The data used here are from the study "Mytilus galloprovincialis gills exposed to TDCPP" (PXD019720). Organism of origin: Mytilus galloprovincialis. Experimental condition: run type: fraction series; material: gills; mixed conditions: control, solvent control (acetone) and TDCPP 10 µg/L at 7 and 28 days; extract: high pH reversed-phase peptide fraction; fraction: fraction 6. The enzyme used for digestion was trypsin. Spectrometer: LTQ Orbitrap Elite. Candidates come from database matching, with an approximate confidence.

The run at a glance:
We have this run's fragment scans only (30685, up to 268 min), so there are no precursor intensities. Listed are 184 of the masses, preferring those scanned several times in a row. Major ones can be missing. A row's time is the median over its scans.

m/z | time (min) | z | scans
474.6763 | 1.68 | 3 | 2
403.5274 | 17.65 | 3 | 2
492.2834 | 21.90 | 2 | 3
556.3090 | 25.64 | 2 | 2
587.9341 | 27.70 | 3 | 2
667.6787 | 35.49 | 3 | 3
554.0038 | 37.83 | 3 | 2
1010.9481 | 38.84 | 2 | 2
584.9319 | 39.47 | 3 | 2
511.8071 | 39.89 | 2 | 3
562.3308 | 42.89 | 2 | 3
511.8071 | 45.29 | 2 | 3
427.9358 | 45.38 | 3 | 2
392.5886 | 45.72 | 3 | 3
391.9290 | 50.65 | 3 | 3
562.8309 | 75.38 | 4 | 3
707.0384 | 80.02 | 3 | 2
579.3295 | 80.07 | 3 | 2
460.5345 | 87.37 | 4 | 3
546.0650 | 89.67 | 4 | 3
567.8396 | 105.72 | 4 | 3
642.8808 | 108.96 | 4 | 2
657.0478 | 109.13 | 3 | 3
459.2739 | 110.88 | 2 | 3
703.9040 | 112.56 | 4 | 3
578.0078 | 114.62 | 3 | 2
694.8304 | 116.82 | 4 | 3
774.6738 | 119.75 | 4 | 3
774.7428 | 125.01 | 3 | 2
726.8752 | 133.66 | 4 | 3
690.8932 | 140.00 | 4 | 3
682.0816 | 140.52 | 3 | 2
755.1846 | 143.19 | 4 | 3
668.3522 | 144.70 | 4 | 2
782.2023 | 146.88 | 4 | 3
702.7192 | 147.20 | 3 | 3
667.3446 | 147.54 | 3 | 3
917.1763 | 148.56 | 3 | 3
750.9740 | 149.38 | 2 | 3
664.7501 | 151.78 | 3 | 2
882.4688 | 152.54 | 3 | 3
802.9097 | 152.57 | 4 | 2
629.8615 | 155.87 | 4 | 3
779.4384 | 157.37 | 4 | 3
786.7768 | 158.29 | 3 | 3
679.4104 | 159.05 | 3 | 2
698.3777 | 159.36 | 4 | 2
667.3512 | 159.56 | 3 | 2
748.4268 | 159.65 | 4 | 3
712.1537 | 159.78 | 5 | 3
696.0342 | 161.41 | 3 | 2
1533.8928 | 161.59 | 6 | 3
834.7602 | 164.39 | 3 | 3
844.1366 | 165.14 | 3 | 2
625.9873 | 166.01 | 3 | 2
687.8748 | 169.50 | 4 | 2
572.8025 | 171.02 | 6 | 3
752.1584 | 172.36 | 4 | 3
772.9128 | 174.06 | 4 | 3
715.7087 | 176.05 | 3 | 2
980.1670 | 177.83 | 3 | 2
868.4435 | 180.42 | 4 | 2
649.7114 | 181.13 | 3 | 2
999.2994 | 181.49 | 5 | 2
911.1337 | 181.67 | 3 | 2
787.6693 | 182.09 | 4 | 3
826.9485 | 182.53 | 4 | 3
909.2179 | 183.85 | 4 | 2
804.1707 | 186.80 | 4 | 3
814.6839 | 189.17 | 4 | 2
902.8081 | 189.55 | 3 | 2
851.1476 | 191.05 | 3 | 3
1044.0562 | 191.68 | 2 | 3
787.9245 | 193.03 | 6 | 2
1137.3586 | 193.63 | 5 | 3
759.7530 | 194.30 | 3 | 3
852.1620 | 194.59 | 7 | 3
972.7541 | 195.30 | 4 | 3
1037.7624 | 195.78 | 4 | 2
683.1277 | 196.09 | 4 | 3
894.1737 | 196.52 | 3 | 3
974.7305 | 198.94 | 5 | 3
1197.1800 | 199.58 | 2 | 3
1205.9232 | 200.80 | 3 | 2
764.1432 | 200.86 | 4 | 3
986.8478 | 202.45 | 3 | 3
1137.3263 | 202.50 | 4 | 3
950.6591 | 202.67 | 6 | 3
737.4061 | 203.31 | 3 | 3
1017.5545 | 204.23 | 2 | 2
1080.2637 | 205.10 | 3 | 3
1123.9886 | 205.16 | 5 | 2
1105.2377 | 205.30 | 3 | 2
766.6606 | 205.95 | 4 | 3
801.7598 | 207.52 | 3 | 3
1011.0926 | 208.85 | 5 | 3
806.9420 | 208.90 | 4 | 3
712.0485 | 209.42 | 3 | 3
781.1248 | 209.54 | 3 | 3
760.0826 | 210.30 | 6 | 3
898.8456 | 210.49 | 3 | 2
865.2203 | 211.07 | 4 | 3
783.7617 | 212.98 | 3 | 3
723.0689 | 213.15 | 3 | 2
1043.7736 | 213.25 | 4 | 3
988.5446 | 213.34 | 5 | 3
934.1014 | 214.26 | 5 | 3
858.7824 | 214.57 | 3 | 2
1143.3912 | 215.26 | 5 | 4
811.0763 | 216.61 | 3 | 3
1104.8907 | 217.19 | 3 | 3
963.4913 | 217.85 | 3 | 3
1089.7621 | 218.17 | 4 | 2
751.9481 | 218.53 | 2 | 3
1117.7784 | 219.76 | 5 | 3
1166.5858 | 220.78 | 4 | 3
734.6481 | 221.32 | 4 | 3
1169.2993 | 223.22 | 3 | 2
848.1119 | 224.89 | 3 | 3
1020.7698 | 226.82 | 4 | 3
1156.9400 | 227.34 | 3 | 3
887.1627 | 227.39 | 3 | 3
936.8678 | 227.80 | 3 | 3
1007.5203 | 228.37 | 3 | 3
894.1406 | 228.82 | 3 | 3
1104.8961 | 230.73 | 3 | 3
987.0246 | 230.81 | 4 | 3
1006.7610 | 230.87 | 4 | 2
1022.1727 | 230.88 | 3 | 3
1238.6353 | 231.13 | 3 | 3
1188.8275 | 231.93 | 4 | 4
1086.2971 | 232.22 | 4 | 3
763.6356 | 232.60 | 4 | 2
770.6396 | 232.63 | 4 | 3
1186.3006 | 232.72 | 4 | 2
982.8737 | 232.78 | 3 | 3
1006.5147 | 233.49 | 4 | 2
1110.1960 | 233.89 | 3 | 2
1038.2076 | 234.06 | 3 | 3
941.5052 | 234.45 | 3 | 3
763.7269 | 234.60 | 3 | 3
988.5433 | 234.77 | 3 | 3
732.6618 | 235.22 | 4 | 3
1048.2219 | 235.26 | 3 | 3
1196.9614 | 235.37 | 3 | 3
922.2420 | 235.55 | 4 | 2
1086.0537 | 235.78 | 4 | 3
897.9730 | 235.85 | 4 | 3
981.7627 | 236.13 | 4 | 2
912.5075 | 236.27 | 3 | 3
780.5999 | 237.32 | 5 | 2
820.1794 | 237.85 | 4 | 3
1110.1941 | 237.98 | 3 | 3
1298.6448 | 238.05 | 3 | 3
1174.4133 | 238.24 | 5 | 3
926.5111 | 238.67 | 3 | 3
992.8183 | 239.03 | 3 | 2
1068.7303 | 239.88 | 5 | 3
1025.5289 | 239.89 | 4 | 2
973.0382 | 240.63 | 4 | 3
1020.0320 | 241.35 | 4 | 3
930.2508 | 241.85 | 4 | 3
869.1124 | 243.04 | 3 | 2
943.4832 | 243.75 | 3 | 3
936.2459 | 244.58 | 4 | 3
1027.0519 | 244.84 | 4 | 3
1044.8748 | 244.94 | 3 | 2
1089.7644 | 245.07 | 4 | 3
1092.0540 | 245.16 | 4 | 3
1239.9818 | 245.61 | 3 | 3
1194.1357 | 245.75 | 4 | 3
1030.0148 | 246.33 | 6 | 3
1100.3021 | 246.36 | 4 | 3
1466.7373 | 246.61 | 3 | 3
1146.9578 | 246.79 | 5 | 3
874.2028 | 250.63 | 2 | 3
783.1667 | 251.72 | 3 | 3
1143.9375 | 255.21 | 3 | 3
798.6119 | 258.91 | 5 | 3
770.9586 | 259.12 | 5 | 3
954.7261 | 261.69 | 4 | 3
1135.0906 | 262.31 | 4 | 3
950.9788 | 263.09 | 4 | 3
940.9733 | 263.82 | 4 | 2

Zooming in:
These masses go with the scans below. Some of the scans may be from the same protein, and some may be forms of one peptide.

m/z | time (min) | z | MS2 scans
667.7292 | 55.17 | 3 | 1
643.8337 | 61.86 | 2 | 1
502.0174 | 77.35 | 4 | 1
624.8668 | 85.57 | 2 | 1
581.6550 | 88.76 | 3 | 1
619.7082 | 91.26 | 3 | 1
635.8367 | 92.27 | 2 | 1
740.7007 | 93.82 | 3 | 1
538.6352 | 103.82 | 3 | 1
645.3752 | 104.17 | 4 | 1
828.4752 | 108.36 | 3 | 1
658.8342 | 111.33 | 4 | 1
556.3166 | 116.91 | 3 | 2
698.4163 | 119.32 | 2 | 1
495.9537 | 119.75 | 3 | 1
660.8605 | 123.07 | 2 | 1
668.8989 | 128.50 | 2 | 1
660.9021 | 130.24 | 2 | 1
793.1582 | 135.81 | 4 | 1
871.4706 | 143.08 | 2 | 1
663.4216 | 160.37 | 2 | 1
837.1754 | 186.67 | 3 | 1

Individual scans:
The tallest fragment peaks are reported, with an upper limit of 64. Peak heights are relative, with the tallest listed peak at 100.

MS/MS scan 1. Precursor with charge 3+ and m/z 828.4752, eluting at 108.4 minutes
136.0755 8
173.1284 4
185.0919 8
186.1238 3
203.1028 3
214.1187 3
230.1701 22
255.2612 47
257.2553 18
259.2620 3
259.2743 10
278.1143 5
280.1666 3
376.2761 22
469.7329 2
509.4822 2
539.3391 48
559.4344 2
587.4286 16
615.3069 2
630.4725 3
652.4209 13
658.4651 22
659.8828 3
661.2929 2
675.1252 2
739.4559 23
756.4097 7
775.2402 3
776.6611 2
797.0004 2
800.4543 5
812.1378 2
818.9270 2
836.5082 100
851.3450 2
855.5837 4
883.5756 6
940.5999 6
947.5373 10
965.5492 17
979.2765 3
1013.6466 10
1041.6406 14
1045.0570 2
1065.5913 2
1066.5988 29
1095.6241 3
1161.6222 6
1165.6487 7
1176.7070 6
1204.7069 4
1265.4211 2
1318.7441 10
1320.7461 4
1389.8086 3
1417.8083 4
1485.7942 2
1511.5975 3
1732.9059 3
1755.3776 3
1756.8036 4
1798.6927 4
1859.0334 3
Assignment: [+229.1629]-K[+229.1629]APGAGTYNVTEPSIYK[+229.1629]
Assignment confidence: almost certain, 99%
Source protein: Outer dense fiber protein 3 (MGAL_10B080979, A0A8B6DGA0)
Ions assigned:
136.0755,imm Y
185.0919,internal-PS
186.1238,internal-NV-CO
214.1187,internal-NV
230.1701,cleaved tag
278.1143,internal-YN
376.2761,y(1)
539.3391,y(2)
559.4344,a(1)
587.4286,b(1)
630.4725,a(2)
652.4209,y(3)
658.4651,b(2)
659.8828,b(9)^2
739.4559,y(4)
836.5082,y(5)
855.5837,a(5)
883.5756,b(5)
940.5999,b(6)
947.5373,y(6)-H2O
965.5492,y(6)
1013.6466,a(7)
1041.6406,b(7)
1066.5988,y(7)
1176.7070,a(8)
1204.7069,b(8)
1318.7441,b(9)
1417.8083,b(10)

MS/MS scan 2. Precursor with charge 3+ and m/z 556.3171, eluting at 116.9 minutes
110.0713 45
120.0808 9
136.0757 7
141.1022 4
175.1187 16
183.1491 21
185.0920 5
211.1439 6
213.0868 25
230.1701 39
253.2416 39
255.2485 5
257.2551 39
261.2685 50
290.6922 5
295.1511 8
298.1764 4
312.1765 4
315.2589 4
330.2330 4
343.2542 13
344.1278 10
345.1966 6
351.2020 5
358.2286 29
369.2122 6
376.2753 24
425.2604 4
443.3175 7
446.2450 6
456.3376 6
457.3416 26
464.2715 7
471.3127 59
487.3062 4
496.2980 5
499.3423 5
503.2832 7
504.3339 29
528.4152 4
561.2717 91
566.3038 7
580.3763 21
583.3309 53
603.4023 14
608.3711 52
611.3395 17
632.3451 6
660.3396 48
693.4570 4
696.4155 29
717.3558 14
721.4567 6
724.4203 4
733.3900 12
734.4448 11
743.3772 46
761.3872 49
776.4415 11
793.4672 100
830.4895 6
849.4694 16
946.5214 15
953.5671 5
Assignment: [+229.1629]-DTDVTIPISALHR
Assignment confidence: almost certain, 99%
Source protein: Cytochrome P450, family 3, subfamily A (MGAL_10B054923, A0A8B6FI17)
Ions assigned:
110.0713,imm H
175.1187,y(1)
183.1491,internal-IP-CO
211.1439,internal-IP
230.1701,cleaved tag
295.1511,y(2)-NH3
298.1764,internal-PIS
312.1765,y(2)
345.1966,b(1)
369.2122,internal-PISA
425.2604,y(3)
446.2450,b(2)
496.2980,y(4)
561.2717,b(3)
566.3038,y(5)-NH3
583.3309,y(5)
632.3451,a(4)
660.3396,b(4)
696.4155,y(6)
733.3900,a(5)
743.3772,b(5)-H2O
761.3872,b(5)
776.4415,y(7)-NH3
793.4672,y(7)

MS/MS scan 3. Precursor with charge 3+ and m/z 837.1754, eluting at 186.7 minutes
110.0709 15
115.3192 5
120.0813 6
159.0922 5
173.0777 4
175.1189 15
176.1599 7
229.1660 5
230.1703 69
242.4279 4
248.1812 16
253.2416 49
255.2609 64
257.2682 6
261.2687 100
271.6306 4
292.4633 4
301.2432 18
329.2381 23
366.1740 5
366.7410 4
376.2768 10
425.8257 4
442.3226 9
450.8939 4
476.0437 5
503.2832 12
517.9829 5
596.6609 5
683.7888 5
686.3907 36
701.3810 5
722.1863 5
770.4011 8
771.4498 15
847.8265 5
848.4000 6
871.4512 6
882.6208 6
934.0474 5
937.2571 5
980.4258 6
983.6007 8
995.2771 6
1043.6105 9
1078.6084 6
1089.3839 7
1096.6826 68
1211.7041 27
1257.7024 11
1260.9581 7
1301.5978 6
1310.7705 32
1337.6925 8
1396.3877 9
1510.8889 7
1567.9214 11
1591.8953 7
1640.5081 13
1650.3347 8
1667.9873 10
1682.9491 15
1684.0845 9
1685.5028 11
Assignment: [+229.1629]-VIEDVGK[+229.1629]VDLLVNNAAIIR
Assignment confidence: almost certain, 99%
Source protein: L-xylulose reductase (MGAL_10B008773, A0A8B6BZB0)
Ions assigned:
175.1189,y(1)
230.1703,cleaved tag
301.2432,a(1)
329.2381,b(1)
442.3226,b(2)
686.3907,b(4)
771.4498,y(7)
983.6007,y(9)
1096.6826,y(10)
1211.7041,y(11)
1310.7705,y(12)

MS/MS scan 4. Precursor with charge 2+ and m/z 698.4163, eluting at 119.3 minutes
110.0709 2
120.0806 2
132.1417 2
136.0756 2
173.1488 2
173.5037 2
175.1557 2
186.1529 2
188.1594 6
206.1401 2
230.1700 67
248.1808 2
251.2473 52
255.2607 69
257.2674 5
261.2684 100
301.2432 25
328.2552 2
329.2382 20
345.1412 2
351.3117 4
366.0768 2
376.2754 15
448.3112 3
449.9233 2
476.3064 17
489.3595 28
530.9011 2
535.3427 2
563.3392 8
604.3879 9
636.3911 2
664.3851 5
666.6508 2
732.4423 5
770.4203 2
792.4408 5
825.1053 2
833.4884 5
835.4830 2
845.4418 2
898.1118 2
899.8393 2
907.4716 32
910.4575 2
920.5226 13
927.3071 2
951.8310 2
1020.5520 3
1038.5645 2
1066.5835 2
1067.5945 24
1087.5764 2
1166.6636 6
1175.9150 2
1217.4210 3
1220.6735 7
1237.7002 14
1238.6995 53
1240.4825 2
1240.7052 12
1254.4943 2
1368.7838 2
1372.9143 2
Assignment: [+229.1629]-VFSTQDLK[+229.1629]
Assignment confidence: almost certain, 99%
Source protein: L-xylulose reductase (MGAL_10B008773, A0A8B6BZB0)
Ions assigned:
120.0806,imm F
230.1700,cleaved tag
301.2432,a(1)
329.2382,b(1)
345.1412,internal-TQD
376.2754,y(1)
448.3112,a(2)
476.3064,b(2)
489.3595,y(2)
535.3427,a(3)
563.3392,b(3)
604.3879,y(3)
636.3911,a(4)
664.3851,b(4)
732.4423,y(4)
792.4408,b(5)
833.4884,y(5)
907.4716,b(6)
920.5226,y(6)
1020.5520,b(7)
1067.5945,y(7)

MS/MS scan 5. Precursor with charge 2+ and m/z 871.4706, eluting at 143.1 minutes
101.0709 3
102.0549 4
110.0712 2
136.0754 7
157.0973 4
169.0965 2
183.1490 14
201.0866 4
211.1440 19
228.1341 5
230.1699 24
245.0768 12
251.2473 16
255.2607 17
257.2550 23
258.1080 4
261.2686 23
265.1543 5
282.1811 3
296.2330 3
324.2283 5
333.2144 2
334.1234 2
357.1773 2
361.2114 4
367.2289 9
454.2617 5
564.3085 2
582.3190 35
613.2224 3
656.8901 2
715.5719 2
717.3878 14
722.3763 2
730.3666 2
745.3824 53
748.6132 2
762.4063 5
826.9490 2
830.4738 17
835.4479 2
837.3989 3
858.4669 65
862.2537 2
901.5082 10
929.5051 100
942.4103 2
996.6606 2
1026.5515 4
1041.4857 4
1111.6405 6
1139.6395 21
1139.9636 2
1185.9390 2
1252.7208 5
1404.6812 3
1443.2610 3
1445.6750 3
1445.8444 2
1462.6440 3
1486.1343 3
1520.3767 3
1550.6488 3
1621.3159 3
Assignment: [+229.1629]-HSQYLAPLIVGAED
Assignment confidence: almost certain, 99%
Source protein: a variant or close relative of Outer dense fiber protein 3 (MGAL_10B080979, A0A8B6DGA0)
Ions assigned:
101.0709,imm Q
102.0549,imm E
110.0712,imm H
136.0754,imm Y
157.0973,internal-VG
169.0965,internal-AP
183.1490,internal-PL-CO
201.0866,internal-AE
211.1440,internal-PL
228.1341,internal-VGA
230.1699,cleaved tag
245.0768,y(2)-H2O
258.1080,internal-GAE
282.1811,internal-LAP
324.2283,internal-PLI
334.1234,y(3)
357.1773,internal-VGAE
367.2289,b(1)
454.2617,b(2)
564.3085,b(3)-H2O
582.3190,b(3)
717.3878,a(4)
745.3824,b(4)
830.4738,a(5)
858.4669,b(5)
901.5082,a(6)
929.5051,b(6)
1026.5515,b(7)
1111.6405,a(8)
1139.6395,b(8)
1252.7208,b(9)

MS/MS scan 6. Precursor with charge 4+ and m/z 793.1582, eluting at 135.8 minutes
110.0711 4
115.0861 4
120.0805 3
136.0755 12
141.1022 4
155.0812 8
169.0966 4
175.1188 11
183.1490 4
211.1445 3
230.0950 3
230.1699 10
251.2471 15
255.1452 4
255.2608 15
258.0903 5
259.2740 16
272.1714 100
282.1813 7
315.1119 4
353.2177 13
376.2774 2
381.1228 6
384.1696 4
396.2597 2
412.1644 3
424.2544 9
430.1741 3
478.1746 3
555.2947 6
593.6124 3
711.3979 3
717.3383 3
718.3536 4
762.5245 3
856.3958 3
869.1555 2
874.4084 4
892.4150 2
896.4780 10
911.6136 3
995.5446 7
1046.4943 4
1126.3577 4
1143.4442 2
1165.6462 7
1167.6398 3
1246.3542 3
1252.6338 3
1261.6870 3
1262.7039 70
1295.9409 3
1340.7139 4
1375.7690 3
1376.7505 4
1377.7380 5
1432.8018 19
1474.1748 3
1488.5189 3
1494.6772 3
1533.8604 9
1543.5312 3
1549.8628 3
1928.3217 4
Assignment: APIAAMYSSPGPC[+57.0215]YGLPGLVGQK[+229.1629]THDPR
Assignment confidence: highly likely, 90%
Source protein: Outer dense fiber protein 3 (MGAL_10B080979, A0A8B6DGA0)
Ions assigned:
110.0711,imm H
136.0755,imm Y
141.1022,a(2)
155.0812,internal-PG
169.0966,b(2)
175.1188,y(1)
183.1490,internal-PI-CO
211.1445,internal-PI
230.0950,internal-PC[+57.0215]-CO
230.1699,cleaved tag
255.1452,y(2)-NH3
258.0903,internal-PC[+57.0215]
272.1714,y(2)
282.1813,b(3)
315.1119,internal-GPC[+57.0215]
353.2177,b(4)
381.1228,internal-C[+57.0215]YG
396.2597,a(5)
412.1644,internal-PGPC[+57.0215]
424.2544,b(5)
478.1746,internal-GPC[+57.0215]Y
555.2947,b(6)
711.3979,internal-K[+229.1629]THD
718.3536,b(7)
874.4084,b(9)-H2O
892.4150,b(9)
1046.4943,b(11)
1167.6398,y(8)
1533.8604,y(12)

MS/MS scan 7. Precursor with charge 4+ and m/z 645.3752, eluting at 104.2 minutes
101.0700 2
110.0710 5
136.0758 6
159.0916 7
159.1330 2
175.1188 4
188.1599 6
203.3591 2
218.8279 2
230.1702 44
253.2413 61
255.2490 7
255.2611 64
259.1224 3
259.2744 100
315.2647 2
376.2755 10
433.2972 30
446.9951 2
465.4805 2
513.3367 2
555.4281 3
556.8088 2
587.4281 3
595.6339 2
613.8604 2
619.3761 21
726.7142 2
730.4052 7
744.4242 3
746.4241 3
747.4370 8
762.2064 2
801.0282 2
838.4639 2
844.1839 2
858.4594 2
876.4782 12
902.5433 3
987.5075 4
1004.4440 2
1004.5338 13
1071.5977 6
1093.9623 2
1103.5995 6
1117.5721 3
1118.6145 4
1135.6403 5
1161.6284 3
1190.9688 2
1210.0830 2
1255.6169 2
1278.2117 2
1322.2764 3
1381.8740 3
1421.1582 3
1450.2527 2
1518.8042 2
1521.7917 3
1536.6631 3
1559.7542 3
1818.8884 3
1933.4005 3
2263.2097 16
Assignment: [+229.1629]-K[+229.1629]WESEK[+229.1629]VQEQWGK[+229.1629]
Assignment confidence: almost certain, 99%
Source protein: Large ribosomal subunit protein eL14 (MGAL_10B086281, A0A8B6G756)
Ions assigned:
101.0700,imm Q
159.0916,imm W
230.1702,cleaved tag
376.2755,y(1)
433.2972,y(2)
587.4281,b(1)
619.3761,y(3)
730.4052,y(4)-NH3
747.4370,y(4)
858.4594,y(5)-H2O
876.4782,y(5)
902.5433,b(3)
987.5075,y(6)-NH3
1004.5338,y(6)
1103.5995,y(7)
1118.6145,b(5)

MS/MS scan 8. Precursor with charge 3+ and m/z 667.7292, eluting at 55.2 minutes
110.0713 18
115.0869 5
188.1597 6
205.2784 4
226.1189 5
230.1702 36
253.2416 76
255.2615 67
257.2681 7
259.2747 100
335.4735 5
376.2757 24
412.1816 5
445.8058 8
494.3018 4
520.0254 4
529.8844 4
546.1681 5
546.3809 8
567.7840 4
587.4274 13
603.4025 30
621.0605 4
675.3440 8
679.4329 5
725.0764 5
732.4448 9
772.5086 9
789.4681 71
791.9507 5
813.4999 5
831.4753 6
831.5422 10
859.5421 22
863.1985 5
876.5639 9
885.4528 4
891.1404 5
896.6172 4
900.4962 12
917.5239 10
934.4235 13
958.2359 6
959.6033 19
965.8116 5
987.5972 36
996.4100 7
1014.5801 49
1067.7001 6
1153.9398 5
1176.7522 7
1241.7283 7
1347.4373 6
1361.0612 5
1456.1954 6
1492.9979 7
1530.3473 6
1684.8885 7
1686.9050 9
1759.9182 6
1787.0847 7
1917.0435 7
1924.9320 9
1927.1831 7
Assignment: [+229.1629]-K[+229.1629]ANSQPQGEGGLK[+229.1629]
Assignment confidence: almost certain, 99%
Source protein: Small VCP/p97-interacting protein (MGAL_10B036799, A0A8B6GMT1)
Ions assigned:
230.1702,cleaved tag
376.2757,y(1)
412.1816,internal-PQGE
494.3018,b(5)^2
546.3809,y(3)
587.4274,b(1)
603.4025,y(4)
732.4448,y(5)
772.5086,b(3)
789.4681,y(6)
831.5422,a(4)
859.5421,b(4)
900.4962,y(7)-NH3
917.5239,y(7)
959.6033,a(5)
987.5972,b(5)
1014.5801,y(8)

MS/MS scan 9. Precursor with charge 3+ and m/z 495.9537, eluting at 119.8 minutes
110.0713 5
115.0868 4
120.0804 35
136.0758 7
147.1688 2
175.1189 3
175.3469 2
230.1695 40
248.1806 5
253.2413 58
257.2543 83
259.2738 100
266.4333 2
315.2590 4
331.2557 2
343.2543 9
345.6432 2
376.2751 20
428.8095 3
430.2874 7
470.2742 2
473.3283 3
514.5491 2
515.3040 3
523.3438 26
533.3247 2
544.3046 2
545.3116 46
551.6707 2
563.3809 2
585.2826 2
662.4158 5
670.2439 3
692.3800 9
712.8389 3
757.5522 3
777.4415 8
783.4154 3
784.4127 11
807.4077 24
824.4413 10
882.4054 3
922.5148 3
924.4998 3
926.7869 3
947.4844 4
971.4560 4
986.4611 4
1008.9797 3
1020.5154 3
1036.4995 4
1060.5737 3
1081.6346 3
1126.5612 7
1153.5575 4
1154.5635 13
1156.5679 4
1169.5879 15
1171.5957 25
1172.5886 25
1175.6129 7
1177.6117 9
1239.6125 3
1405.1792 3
Assignment: [+229.1629]-LSDFDRFK[+229.1629]
Assignment confidence: almost certain, 99%
Source protein: Large ribosomal subunit protein eL14 (MGAL_10B086281, A0A8B6G756)
Ions assigned:
120.0804,imm F
230.1695,cleaved tag
315.2590,a(1)
343.2543,b(1)
376.2751,y(1)
430.2874,b(2)
523.3438,y(2)
545.3116,b(3)
662.4158,y(3)-NH3
692.3800,b(4)
777.4415,y(4)-NH3
807.4077,b(5)

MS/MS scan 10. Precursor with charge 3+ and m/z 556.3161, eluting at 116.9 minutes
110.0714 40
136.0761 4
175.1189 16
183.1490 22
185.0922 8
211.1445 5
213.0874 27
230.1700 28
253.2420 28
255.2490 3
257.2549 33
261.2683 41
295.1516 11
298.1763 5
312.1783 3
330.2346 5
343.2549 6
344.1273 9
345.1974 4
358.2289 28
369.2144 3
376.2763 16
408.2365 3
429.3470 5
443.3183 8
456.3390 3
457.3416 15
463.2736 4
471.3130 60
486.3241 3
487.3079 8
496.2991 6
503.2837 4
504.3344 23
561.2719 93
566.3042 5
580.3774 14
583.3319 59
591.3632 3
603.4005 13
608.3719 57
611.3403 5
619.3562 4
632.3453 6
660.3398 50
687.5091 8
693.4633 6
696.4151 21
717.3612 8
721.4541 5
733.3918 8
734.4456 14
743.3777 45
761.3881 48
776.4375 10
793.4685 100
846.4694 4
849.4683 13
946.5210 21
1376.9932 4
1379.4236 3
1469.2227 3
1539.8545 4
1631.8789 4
The same precursor as scan 2 and at about the same time. Shared peaks include that scan's b(4), b(5), y(1), y(2), y(4), y(5), y(6) and y(7).
Assignment: [+229.1629]-DTDVTIPISALHR
Assignment confidence: almost certain, 99%
Source protein: Cytochrome P450, family 3, subfamily A (MGAL_10B054923, A0A8B6FI17)
Ions assigned:
110.0714,imm H
175.1189,y(1)
183.1490,internal-IP-CO
211.1445,internal-IP
230.1700,cleaved tag
295.1516,y(2)-NH3
298.1763,internal-PIS
312.1783,y(2)
345.1974,b(1)
369.2144,internal-PISA
408.2365,y(3)-NH3
496.2991,y(4)
561.2719,b(3)
566.3042,y(5)-NH3
583.3319,y(5)
619.3562,internal-PISALH
632.3453,a(4)
660.3398,b(4)
696.4151,y(6)
733.3918,a(5)
743.3777,b(5)-H2O
761.3881,b(5)
776.4375,y(7)-NH3
793.4685,y(7)

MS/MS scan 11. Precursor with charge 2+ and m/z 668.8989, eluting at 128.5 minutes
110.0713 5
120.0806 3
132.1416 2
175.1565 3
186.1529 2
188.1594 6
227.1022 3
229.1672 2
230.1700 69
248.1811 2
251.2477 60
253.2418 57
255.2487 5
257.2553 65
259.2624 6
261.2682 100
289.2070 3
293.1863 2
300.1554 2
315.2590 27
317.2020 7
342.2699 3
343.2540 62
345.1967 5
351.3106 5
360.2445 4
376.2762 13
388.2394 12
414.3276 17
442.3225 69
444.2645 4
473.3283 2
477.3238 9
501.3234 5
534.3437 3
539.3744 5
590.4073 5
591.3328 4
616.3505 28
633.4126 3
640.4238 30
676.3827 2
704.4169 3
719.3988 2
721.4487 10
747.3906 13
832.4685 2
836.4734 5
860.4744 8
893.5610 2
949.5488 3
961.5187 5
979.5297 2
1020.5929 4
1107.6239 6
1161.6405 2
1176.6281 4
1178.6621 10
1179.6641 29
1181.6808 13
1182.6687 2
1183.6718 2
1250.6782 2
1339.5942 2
Assignment: [+229.1629]-SAIDMLTK[+229.1629]
Assignment confidence: almost certain, 99%
Source protein: a variant or close relative of L-xylulose reductase (MGAL_10B084370, A0A8B6G2E5)
Ions assigned:
230.1700,cleaved tag
289.2070,a(1)
317.2020,b(1)
360.2445,a(2)
376.2762,y(1)
388.2394,b(2)
473.3283,a(3)
477.3238,y(2)
501.3234,b(3)
590.4073,y(3)
616.3505,b(4)
704.4169,y(4)-NH3
719.3988,a(5)
721.4487,y(4)
747.3906,b(5)
836.4734,y(5)
860.4744,b(6)
961.5187,b(7)
1020.5929,y(7)
Likely interfering peptide: [+229.1629]-DVFIVSAK[+229.1629] (2+, m/z 668.92): b(2) 444.2645, y(3) 534.3437, b(3) 591.3328, y(4) 633.4126, y(6) 893.5610

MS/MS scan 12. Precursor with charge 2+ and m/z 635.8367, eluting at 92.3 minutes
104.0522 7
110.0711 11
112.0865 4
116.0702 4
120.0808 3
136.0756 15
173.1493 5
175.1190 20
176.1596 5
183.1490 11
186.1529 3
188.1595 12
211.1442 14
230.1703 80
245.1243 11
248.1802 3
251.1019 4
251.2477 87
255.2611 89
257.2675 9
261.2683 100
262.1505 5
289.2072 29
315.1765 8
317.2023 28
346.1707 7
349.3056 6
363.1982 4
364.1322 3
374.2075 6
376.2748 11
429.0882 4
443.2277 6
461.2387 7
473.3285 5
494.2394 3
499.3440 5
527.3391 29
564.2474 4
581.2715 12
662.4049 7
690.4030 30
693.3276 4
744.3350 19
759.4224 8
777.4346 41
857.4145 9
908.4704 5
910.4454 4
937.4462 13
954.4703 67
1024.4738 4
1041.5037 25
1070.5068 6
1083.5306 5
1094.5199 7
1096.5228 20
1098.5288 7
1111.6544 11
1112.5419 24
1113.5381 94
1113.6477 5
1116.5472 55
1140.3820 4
Assignment: [+229.1629]-SPLYSMTSR
Assignment confidence: almost certain, 99%
Source protein: Outer dense fiber protein 3 (MGAL_10B080979, A0A8B6DGA0)
Ions assigned:
104.0522,imm M
112.0865,imm R-NH3
136.0756,imm Y
175.1190,y(1)
230.1703,cleaved tag
245.1243,y(2)-NH3
262.1505,y(2)
289.2072,a(1)
317.2023,b(1)
346.1707,y(3)-NH3
363.1982,y(3)
374.2075,internal-PLY
461.2387,internal-PLYS
494.2394,y(4)
499.3440,a(3)
527.3391,b(3)
564.2474,y(5)-NH3
581.2715,y(5)
662.4049,a(4)
690.4030,b(4)
693.3276,internal-PLYSMT
744.3350,y(6)
759.4224,b(5)-H2O
777.4346,b(5)
857.4145,y(7)
908.4704,b(6)
937.4462,y(8)-NH3
954.4703,y(8)

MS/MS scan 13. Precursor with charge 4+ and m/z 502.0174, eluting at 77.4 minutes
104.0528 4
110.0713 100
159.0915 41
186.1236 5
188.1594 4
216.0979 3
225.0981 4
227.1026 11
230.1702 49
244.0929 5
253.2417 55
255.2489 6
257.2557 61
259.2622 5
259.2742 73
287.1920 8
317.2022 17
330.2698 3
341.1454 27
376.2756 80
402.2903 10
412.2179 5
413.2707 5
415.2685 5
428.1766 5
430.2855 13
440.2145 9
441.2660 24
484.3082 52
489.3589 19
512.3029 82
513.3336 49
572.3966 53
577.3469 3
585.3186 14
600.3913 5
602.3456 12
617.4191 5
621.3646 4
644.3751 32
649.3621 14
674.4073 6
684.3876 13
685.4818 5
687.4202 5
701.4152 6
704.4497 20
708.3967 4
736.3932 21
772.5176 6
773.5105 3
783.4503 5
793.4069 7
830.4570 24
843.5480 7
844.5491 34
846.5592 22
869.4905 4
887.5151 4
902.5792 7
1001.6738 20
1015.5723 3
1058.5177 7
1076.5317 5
Assignment: [+229.1629]-GPGAHSPENVWMHK[+229.1629]
Assignment confidence: almost certain, 99%
Source protein: Outer dense fiber protein 3 (MGAL_10B080979, A0A8B6DGA0)
Ions assigned:
104.0528,imm M
110.0713,imm H
159.0915,imm W
216.0979,internal-EN-CO
225.0981,internal-HS
227.1026,internal-PE
230.1702,cleaved tag
244.0929,internal-EN
287.1920,b(1)
341.1454,internal-PEN
376.2756,y(1)
413.2707,a(3)
428.1766,internal-SPEN
440.2145,internal-PENV
441.2660,b(3)
484.3082,a(4)
512.3029,b(4)
513.3336,y(2)
621.3646,a(5)
644.3751,y(3)
649.3621,b(5)
708.3967,a(6)
736.3932,b(6)
830.4570,y(4)
1058.5177,b(9)-H2O
1076.5317,b(9)

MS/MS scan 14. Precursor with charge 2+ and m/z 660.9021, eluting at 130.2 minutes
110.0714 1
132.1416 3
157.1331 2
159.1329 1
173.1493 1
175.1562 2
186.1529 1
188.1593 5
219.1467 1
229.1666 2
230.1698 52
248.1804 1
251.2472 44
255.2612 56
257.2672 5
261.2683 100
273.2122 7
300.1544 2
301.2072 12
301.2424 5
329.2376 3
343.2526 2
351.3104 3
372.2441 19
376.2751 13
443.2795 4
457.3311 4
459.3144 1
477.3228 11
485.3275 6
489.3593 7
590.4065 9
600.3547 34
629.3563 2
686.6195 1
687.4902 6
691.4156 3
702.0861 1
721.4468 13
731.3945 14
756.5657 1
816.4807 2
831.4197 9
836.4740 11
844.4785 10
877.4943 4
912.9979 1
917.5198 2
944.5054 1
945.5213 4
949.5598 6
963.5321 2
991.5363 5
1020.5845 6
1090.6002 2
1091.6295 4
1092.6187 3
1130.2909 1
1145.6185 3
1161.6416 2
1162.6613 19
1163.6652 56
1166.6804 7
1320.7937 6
Assignment: [+229.1629]-AAIDMLTK[+229.1629]
Assignment confidence: more likely than not, 80%
Other possibilities: [+229.1629]-AALDMLTK[+229.1629] (less likely, 20%)
I/L variants: identical fragment masses.
Source protein: L-xylulose reductase (MGAL_10B008773, A0A8B6BZB0)
Ions assigned, assuming the first:
230.1698,cleaved tag
273.2122,a(1)
300.1544,internal-AID
301.2072,b(1)
372.2441,b(2)
376.2751,y(1)
457.3311,a(3)
459.3144,y(2)-H2O
477.3228,y(2)
485.3275,b(3)
590.4065,y(3)
600.3547,b(4)
721.4468,y(4)
731.3945,b(5)
816.4807,a(6)
836.4740,y(5)
844.4785,b(6)
945.5213,b(7)
949.5598,y(6)
1320.7937,precursor

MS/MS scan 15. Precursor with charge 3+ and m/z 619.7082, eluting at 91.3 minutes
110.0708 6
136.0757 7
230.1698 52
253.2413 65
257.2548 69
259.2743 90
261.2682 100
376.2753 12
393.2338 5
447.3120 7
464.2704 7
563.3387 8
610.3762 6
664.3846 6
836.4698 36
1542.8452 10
Assignment: [+229.1629]-YAVTK[+229.1629]PEYAK[+229.1629]
Assignment confidence: almost certain, 99%
Source protein: Sulfhydryl light chain (MGAL_10B017221, A0A8B6HH01)
Ions assigned:
136.0757,imm Y
230.1698,cleaved tag
376.2753,y(1)
393.2338,b(1)
447.3120,y(2)
464.2704,b(2)
563.3387,b(3)
610.3762,y(3)
664.3846,b(4)
836.4698,y(5)

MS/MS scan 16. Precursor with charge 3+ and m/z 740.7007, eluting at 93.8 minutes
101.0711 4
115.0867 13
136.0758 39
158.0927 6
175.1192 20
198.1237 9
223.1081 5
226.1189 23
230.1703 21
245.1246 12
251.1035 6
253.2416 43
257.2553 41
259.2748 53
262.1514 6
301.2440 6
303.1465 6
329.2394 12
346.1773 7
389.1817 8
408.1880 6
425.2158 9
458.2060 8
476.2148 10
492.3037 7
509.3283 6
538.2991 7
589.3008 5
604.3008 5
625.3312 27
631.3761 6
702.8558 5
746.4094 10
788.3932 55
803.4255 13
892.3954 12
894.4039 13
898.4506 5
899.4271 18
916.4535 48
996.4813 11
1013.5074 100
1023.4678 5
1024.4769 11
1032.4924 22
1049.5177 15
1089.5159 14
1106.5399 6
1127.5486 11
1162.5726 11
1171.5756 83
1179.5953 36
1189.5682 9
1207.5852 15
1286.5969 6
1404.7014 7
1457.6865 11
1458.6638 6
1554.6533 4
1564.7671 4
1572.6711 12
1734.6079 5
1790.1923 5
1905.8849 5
Assignment: [+229.1629]-VYRDGNDGTPQYSLYSR
Assignment confidence: almost certain, 99%
Source protein: Outer dense fiber protein 3 (MGAL_10B080979, A0A8B6DGA0)
Ions assigned:
101.0711,imm Q
136.0758,imm Y
158.0927,y(1)-NH3
175.1192,y(1)
198.1237,internal-PQ-CO
223.1081,internal-YS-CO
226.1189,internal-PQ
230.1703,cleaved tag
245.1246,y(2)-NH3
251.1035,internal-YS
262.1514,y(2)
301.2440,a(1)
329.2394,b(1)
389.1817,internal-PQY
408.1880,y(3)-NH3
425.2158,y(3)
476.2148,internal-PQYS
492.3037,b(2)
538.2991,y(4)
589.3008,internal-PQYSL
604.3008,b(9)^2
625.3312,y(5)
631.3761,b(3)-NH3
746.4094,b(4)-NH3
788.3932,y(6)
803.4255,b(5)-NH3
898.4506,b(14)^2
899.4271,y(7)-NH3
916.4535,y(7)
996.4813,y(8)-NH3
1013.5074,y(8)
1032.4924,b(7)-NH3
1049.5177,b(7)
1089.5159,b(8)-NH3
1106.5399,b(8)
1171.5756,y(10)
1179.5953,a(9)
1189.5682,b(9)-H2O
1207.5852,b(9)
1286.5969,y(11)
1457.6865,y(13)

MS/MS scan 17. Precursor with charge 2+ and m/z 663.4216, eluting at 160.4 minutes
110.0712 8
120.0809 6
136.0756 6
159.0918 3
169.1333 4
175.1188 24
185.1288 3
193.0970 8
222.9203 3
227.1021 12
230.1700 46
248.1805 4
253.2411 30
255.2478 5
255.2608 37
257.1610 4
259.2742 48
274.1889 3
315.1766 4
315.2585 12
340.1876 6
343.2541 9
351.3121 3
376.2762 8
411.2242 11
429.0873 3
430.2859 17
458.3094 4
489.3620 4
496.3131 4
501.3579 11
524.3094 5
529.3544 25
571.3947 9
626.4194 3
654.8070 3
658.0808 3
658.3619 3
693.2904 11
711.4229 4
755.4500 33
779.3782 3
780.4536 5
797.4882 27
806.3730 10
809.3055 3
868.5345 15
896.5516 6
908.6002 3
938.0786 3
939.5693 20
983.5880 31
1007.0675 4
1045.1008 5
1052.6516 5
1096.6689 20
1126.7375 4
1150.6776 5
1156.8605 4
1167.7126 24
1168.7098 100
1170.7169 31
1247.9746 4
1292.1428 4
Assignment: [+229.1629]-ISVPELALVR
Assignment confidence: almost certain, 99%
Source protein: Phosphoinositide phospholipase C (MGAL_10B037915, A0A8B6FRC2)
Ions assigned:
175.1188,y(1)
230.1700,cleaved tag
257.1610,y(2)-NH3
274.1889,y(2)
315.2585,a(1)
340.1876,internal-PEL
343.2541,b(1)
411.2242,internal-PELA
430.2859,b(2)
458.3094,y(4)
501.3579,a(3)
524.3094,internal-PELAL
529.3544,b(3)
571.3947,y(5)
755.4500,b(5)
780.4536,y(7)-NH3
797.4882,y(7)
868.5345,b(6)
896.5516,y(8)
939.5693,b(7)
983.5880,y(9)
1052.6516,b(8)

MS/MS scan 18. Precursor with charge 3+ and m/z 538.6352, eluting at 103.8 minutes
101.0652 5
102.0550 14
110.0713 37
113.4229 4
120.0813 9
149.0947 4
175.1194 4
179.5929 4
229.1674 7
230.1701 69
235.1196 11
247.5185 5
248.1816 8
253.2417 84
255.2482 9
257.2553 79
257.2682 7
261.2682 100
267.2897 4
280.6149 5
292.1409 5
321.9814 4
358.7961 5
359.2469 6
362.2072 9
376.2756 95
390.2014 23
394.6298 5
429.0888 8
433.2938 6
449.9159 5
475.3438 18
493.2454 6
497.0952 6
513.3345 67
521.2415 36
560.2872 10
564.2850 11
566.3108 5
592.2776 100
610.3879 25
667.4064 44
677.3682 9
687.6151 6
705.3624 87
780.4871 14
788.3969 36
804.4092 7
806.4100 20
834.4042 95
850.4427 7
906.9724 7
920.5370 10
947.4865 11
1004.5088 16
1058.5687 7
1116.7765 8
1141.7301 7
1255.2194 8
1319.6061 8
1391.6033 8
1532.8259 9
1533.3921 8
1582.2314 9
Assignment: [+229.1629]-C[+57.0215]MALELGPHK[+229.1629]
Assignment confidence: almost certain, 99%
Source protein: L-xylulose reductase (MGAL_10B084370, A0A8B6G2E5)
Ions assigned:
102.0550,imm E
110.0713,imm H
230.1701,cleaved tag
235.1196,internal-PH
292.1409,internal-GPH
359.2469,y(1)-NH3
362.2072,a(1)
376.2756,y(1)
390.2014,b(1)
493.2454,a(2)
513.3345,y(2)
521.2415,b(2)
564.2850,a(3)
592.2776,b(3)
610.3879,y(3)
667.4064,y(4)
677.3682,a(4)
705.3624,b(4)
780.4871,y(5)
806.4100,a(5)
834.4042,b(5)
947.4865,b(6)
1004.5088,b(7)

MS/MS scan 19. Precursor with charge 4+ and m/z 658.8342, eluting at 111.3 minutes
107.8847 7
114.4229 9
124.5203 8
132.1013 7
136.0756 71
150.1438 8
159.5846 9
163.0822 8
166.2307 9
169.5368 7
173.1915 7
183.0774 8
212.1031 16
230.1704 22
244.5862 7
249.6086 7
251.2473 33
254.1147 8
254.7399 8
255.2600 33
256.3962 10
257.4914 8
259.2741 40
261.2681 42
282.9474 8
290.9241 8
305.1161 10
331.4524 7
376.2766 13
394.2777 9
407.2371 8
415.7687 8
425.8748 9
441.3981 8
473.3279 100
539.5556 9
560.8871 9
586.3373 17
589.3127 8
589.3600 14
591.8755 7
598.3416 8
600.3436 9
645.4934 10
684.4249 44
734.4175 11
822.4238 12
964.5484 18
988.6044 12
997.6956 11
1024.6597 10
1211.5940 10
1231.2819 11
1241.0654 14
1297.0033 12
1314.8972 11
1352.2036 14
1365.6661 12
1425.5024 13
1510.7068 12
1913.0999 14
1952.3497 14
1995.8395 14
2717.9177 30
Assignment: [+229.1629]-FK[+229.1629]DDC[+57.0215]SPGPC[+57.0215]YYPNPK[+229.1629]
Assignment confidence: highly likely, 90%
Source protein: Outer dense fiber protein 3 (MGAL_10B080979, A0A8B6DGA0)
Ions assigned:
136.0756,imm Y
230.1704,cleaved tag
376.2766,y(1)
473.3279,y(2)
684.4249,y(4)
964.5484,b(4)
1211.5940,b(6)
1365.6661,b(8)

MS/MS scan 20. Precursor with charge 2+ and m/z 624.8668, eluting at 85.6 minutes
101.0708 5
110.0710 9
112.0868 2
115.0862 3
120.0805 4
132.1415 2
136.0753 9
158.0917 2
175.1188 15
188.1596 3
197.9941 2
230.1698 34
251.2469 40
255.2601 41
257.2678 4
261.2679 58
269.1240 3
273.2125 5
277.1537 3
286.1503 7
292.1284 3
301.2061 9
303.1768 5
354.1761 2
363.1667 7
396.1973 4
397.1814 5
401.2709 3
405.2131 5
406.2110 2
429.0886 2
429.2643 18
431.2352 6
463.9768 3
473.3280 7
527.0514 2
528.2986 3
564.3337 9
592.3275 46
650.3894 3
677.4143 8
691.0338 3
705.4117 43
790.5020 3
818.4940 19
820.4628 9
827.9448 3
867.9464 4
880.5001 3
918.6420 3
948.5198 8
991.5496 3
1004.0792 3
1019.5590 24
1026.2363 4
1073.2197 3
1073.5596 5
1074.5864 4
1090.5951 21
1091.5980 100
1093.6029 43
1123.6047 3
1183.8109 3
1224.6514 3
Assignment: [+229.1629]-AQYLIQQR
Assignment confidence: almost certain, 99%
Source protein: RNA-binding protein Nova (MGAL_10B056144, A0A8B6DHI6)
Ions assigned:
101.0708,imm Q
112.0868,imm R-NH3
136.0753,imm Y
158.0917,y(1)-NH3
175.1188,y(1)
230.1698,cleaved tag
273.2125,a(1)
286.1503,y(2)-NH3
301.2061,b(1)
303.1768,y(2)
401.2709,a(2)
405.2131,internal-QYL
429.2643,b(2)
431.2352,y(3)
564.3337,a(3)
592.3275,b(3)
677.4143,a(4)
705.4117,b(4)
790.5020,a(5)
818.4940,b(5)
820.4628,y(6)
948.5198,y(7)

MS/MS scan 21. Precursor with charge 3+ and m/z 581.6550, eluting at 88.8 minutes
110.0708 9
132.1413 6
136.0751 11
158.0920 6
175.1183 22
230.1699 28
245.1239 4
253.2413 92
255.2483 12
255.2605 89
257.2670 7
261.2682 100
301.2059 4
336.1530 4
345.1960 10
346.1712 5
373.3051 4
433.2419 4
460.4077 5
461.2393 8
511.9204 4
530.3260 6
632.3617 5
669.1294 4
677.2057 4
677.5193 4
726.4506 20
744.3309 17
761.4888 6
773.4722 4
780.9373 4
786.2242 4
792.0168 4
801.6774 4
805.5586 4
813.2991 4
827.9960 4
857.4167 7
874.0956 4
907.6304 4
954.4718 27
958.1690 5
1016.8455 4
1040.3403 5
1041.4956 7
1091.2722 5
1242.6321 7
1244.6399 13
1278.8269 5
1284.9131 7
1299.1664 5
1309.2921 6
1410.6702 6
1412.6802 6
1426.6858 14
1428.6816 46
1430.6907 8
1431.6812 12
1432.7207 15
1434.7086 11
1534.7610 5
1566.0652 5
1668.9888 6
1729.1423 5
Against scan 12, this peptide measures about 472.28 Da heavier. The peaks in common include scan 12's y(1), y(6), y(7) and y(8).
Assignment: [+229.1629]-DK[+229.1629]SPLYSMTSR
Assignment confidence: almost certain, 99%
Source protein: Outer dense fiber protein 3 (MGAL_10B080979, A0A8B6DGA0)
Ions assigned:
136.0751,imm Y
158.0920,y(1)-NH3
175.1183,y(1)
230.1699,cleaved tag
245.1239,y(2)-NH3
345.1960,b(1)
346.1712,y(3)-NH3
744.3309,y(6)
761.4888,a(3)
857.4167,y(7)
954.4718,y(8)
1041.4956,y(9)

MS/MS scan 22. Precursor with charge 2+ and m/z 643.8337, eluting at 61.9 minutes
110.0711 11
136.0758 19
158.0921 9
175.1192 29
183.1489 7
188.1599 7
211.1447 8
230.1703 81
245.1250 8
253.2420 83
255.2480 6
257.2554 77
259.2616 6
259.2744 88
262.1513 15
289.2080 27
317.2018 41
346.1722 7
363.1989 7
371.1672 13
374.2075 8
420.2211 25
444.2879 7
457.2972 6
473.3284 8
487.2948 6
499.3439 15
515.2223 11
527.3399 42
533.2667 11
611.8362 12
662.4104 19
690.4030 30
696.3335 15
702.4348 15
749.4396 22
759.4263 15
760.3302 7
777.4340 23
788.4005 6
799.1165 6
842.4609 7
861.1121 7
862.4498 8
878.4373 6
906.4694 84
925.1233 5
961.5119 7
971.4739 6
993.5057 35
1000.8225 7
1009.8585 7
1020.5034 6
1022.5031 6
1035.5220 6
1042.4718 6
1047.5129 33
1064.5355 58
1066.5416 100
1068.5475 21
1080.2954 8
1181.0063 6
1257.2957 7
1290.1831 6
Against scan 12, the neutral mass is about 15.99 Da heavier. Recurring here: scan 12's b(1), b(3), b(4), b(5), y(1), y(2) and y(3). Shifted by that mass: scan 12's y(6) to 760.3302.
Assignment: [+229.1629]-SPLYSM[+15.9949]TSR
Assignment confidence: almost certain, 99%
Source protein: Outer dense fiber protein 3 (MGAL_10B080979, A0A8B6DGA0)
Ions assigned:
136.0758,imm Y
158.0921,y(1)-NH3
175.1192,y(1)
230.1703,cleaved tag
245.1250,y(2)-NH3
262.1513,y(2)
289.2080,a(1)
317.2018,b(1)
346.1722,y(3)-NH3
363.1989,y(3)
374.2075,internal-PLY
499.3439,a(3)
527.3399,b(3)
533.2667,y(5)-CH4SO
611.8362,precursor-CH4SO^2
662.4104,a(4)
690.4030,b(4)
696.3335,y(6)-CH4SO
749.4396,a(5)
759.4263,b(5)-H2O
760.3302,y(6)
777.4340,b(5)
906.4694,y(8)-CH4SO

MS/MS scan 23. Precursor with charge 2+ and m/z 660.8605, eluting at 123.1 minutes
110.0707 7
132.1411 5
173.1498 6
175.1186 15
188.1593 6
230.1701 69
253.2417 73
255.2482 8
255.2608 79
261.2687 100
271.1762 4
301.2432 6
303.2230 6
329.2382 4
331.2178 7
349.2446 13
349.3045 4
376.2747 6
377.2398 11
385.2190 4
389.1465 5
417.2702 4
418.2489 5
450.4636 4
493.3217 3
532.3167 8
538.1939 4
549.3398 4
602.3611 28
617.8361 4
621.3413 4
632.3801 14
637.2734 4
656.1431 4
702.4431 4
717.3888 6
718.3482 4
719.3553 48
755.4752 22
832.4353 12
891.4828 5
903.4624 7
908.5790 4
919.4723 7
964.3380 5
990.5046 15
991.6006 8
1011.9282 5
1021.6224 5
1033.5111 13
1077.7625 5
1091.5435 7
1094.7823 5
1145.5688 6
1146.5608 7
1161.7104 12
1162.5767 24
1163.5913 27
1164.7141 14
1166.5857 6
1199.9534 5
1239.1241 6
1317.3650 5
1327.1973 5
Assignment: [+229.1629]-TSWDLSNIR
Assignment confidence: almost certain, 99%
Source protein: Phosphoinositide phospholipase C (MGAL_10B037915, A0A8B6FRC2)
Ions assigned:
175.1186,y(1)
230.1701,cleaved tag
271.1762,y(2)-NH3
303.2230,a(1)
331.2178,b(1)
385.2190,y(3)-NH3
389.1465,internal-SWD
418.2489,b(2)
602.3611,y(5)
717.3888,y(6)
719.3553,b(4)
832.4353,b(5)
903.4624,y(7)
919.4723,b(6)
990.5046,y(8)
1033.5111,b(7)

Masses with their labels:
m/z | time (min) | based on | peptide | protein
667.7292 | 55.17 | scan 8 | [+229.1629]-K[+229.1629]ANSQPQGEGGLK[+229.1629] | Small VCP/p97-interacting protein (A0A8B6GMT1)
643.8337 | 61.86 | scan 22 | [+229.1629]-SPLYSM[+15.9949]TSR | Outer dense fiber protein 3 (A0A8B6DGA0)
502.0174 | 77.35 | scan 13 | [+229.1629]-GPGAHSPENVWMHK[+229.1629] | Outer dense fiber protein 3 (A0A8B6DGA0)
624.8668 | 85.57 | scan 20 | [+229.1629]-AQYLIQQR | RNA-binding protein Nova (A0A8B6DHI6)
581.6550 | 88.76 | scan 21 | [+229.1629]-DK[+229.1629]SPLYSMTSR | Outer dense fiber protein 3 (A0A8B6DGA0)
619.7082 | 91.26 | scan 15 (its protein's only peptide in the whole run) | [+229.1629]-YAVTK[+229.1629]PEYAK[+229.1629] | Sulfhydryl light chain (A0A8B6HH01) (rests on one peptide)
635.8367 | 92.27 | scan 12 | [+229.1629]-SPLYSMTSR | Outer dense fiber protein 3 (A0A8B6DGA0)
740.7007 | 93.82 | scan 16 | [+229.1629]-VYRDGNDGTPQYSLYSR | Outer dense fiber protein 3 (A0A8B6DGA0)
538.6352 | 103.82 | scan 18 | [+229.1629]-C[+57.0215]MALELGPHK[+229.1629] | L-xylulose reductase (A0A8B6G2E5)
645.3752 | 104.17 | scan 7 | [+229.1629]-K[+229.1629]WESEK[+229.1629]VQEQWGK[+229.1629] | Large ribosomal subunit protein eL14 (A0A8B6G756)
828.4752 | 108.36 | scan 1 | [+229.1629]-K[+229.1629]APGAGTYNVTEPSIYK[+229.1629] | Outer dense fiber protein 3 (A0A8B6DGA0)
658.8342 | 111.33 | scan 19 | [+229.1629]-FK[+229.1629]DDC[+57.0215]SPGPC[+57.0215]YYPNPK[+229.1629] | Outer dense fiber protein 3 (A0A8B6DGA0)
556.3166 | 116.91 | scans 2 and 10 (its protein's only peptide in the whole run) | [+229.1629]-DTDVTIPISALHR | Cytochrome P450, family 3, subfamily A (A0A8B6FI17) (rests on one peptide)
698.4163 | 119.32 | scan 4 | [+229.1629]-VFSTQDLK[+229.1629] | L-xylulose reductase (A0A8B6BZB0)
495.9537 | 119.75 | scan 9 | [+229.1629]-LSDFDRFK[+229.1629] | Large ribosomal subunit protein eL14 (A0A8B6G756)
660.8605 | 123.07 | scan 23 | [+229.1629]-TSWDLSNIR | Phosphoinositide phospholipase C (A0A8B6FRC2)
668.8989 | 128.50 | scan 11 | [+229.1629]-SAIDMLTK[+229.1629] | a variant or close relative of L-xylulose reductase (A0A8B6G2E5)
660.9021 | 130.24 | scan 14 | [+229.1629]-AAIDMLTK[+229.1629] (I or L uncertain) | L-xylulose reductase (A0A8B6BZB0)
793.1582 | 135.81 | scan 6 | APIAAMYSSPGPC[+57.0215]YGLPGLVGQK[+229.1629]THDPR | Outer dense fiber protein 3 (A0A8B6DGA0)
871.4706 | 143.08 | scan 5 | [+229.1629]-HSQYLAPLIVGAED | a variant or close relative of Outer dense fiber protein 3 (A0A8B6DGA0)
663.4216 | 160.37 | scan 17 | [+229.1629]-ISVPELALVR | Phosphoinositide phospholipase C (A0A8B6FRC2)
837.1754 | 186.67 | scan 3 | [+229.1629]-VIEDVGK[+229.1629]VDLLVNNAAIIR | L-xylulose reductase (A0A8B6BZB0)

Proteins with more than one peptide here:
- Scans 1, 5, 6, 12, 13, 16, 19, 21 and 22: 8 peptides of Outer dense fiber protein 3 (MGAL_10B080979, A0A8B6DGA0) or of its close relatives.
- Scans 3, 4 and 14: 3 peptides of L-xylulose reductase (MGAL_10B008773, A0A8B6BZB0). These scans cover residues 48-66, 132-139 and 168-175 of its 194 residues.
- Scans 7 and 9: 2 peptides of Large ribosomal subunit protein eL14 (MGAL_10B086281, A0A8B6G756). These scans cover residues 89-101 and 117-124 of its 164 residues.
- Scans 11 and 18: 2 peptides of L-xylulose reductase (MGAL_10B084370, A0A8B6G2E5) or of its close relatives.
- Scans 17 and 23: 2 peptides of Phosphoinositide phospholipase C (MGAL_10B037915, A0A8B6FRC2). These scans cover residues 84-92 and 680-689 of its 763 residues.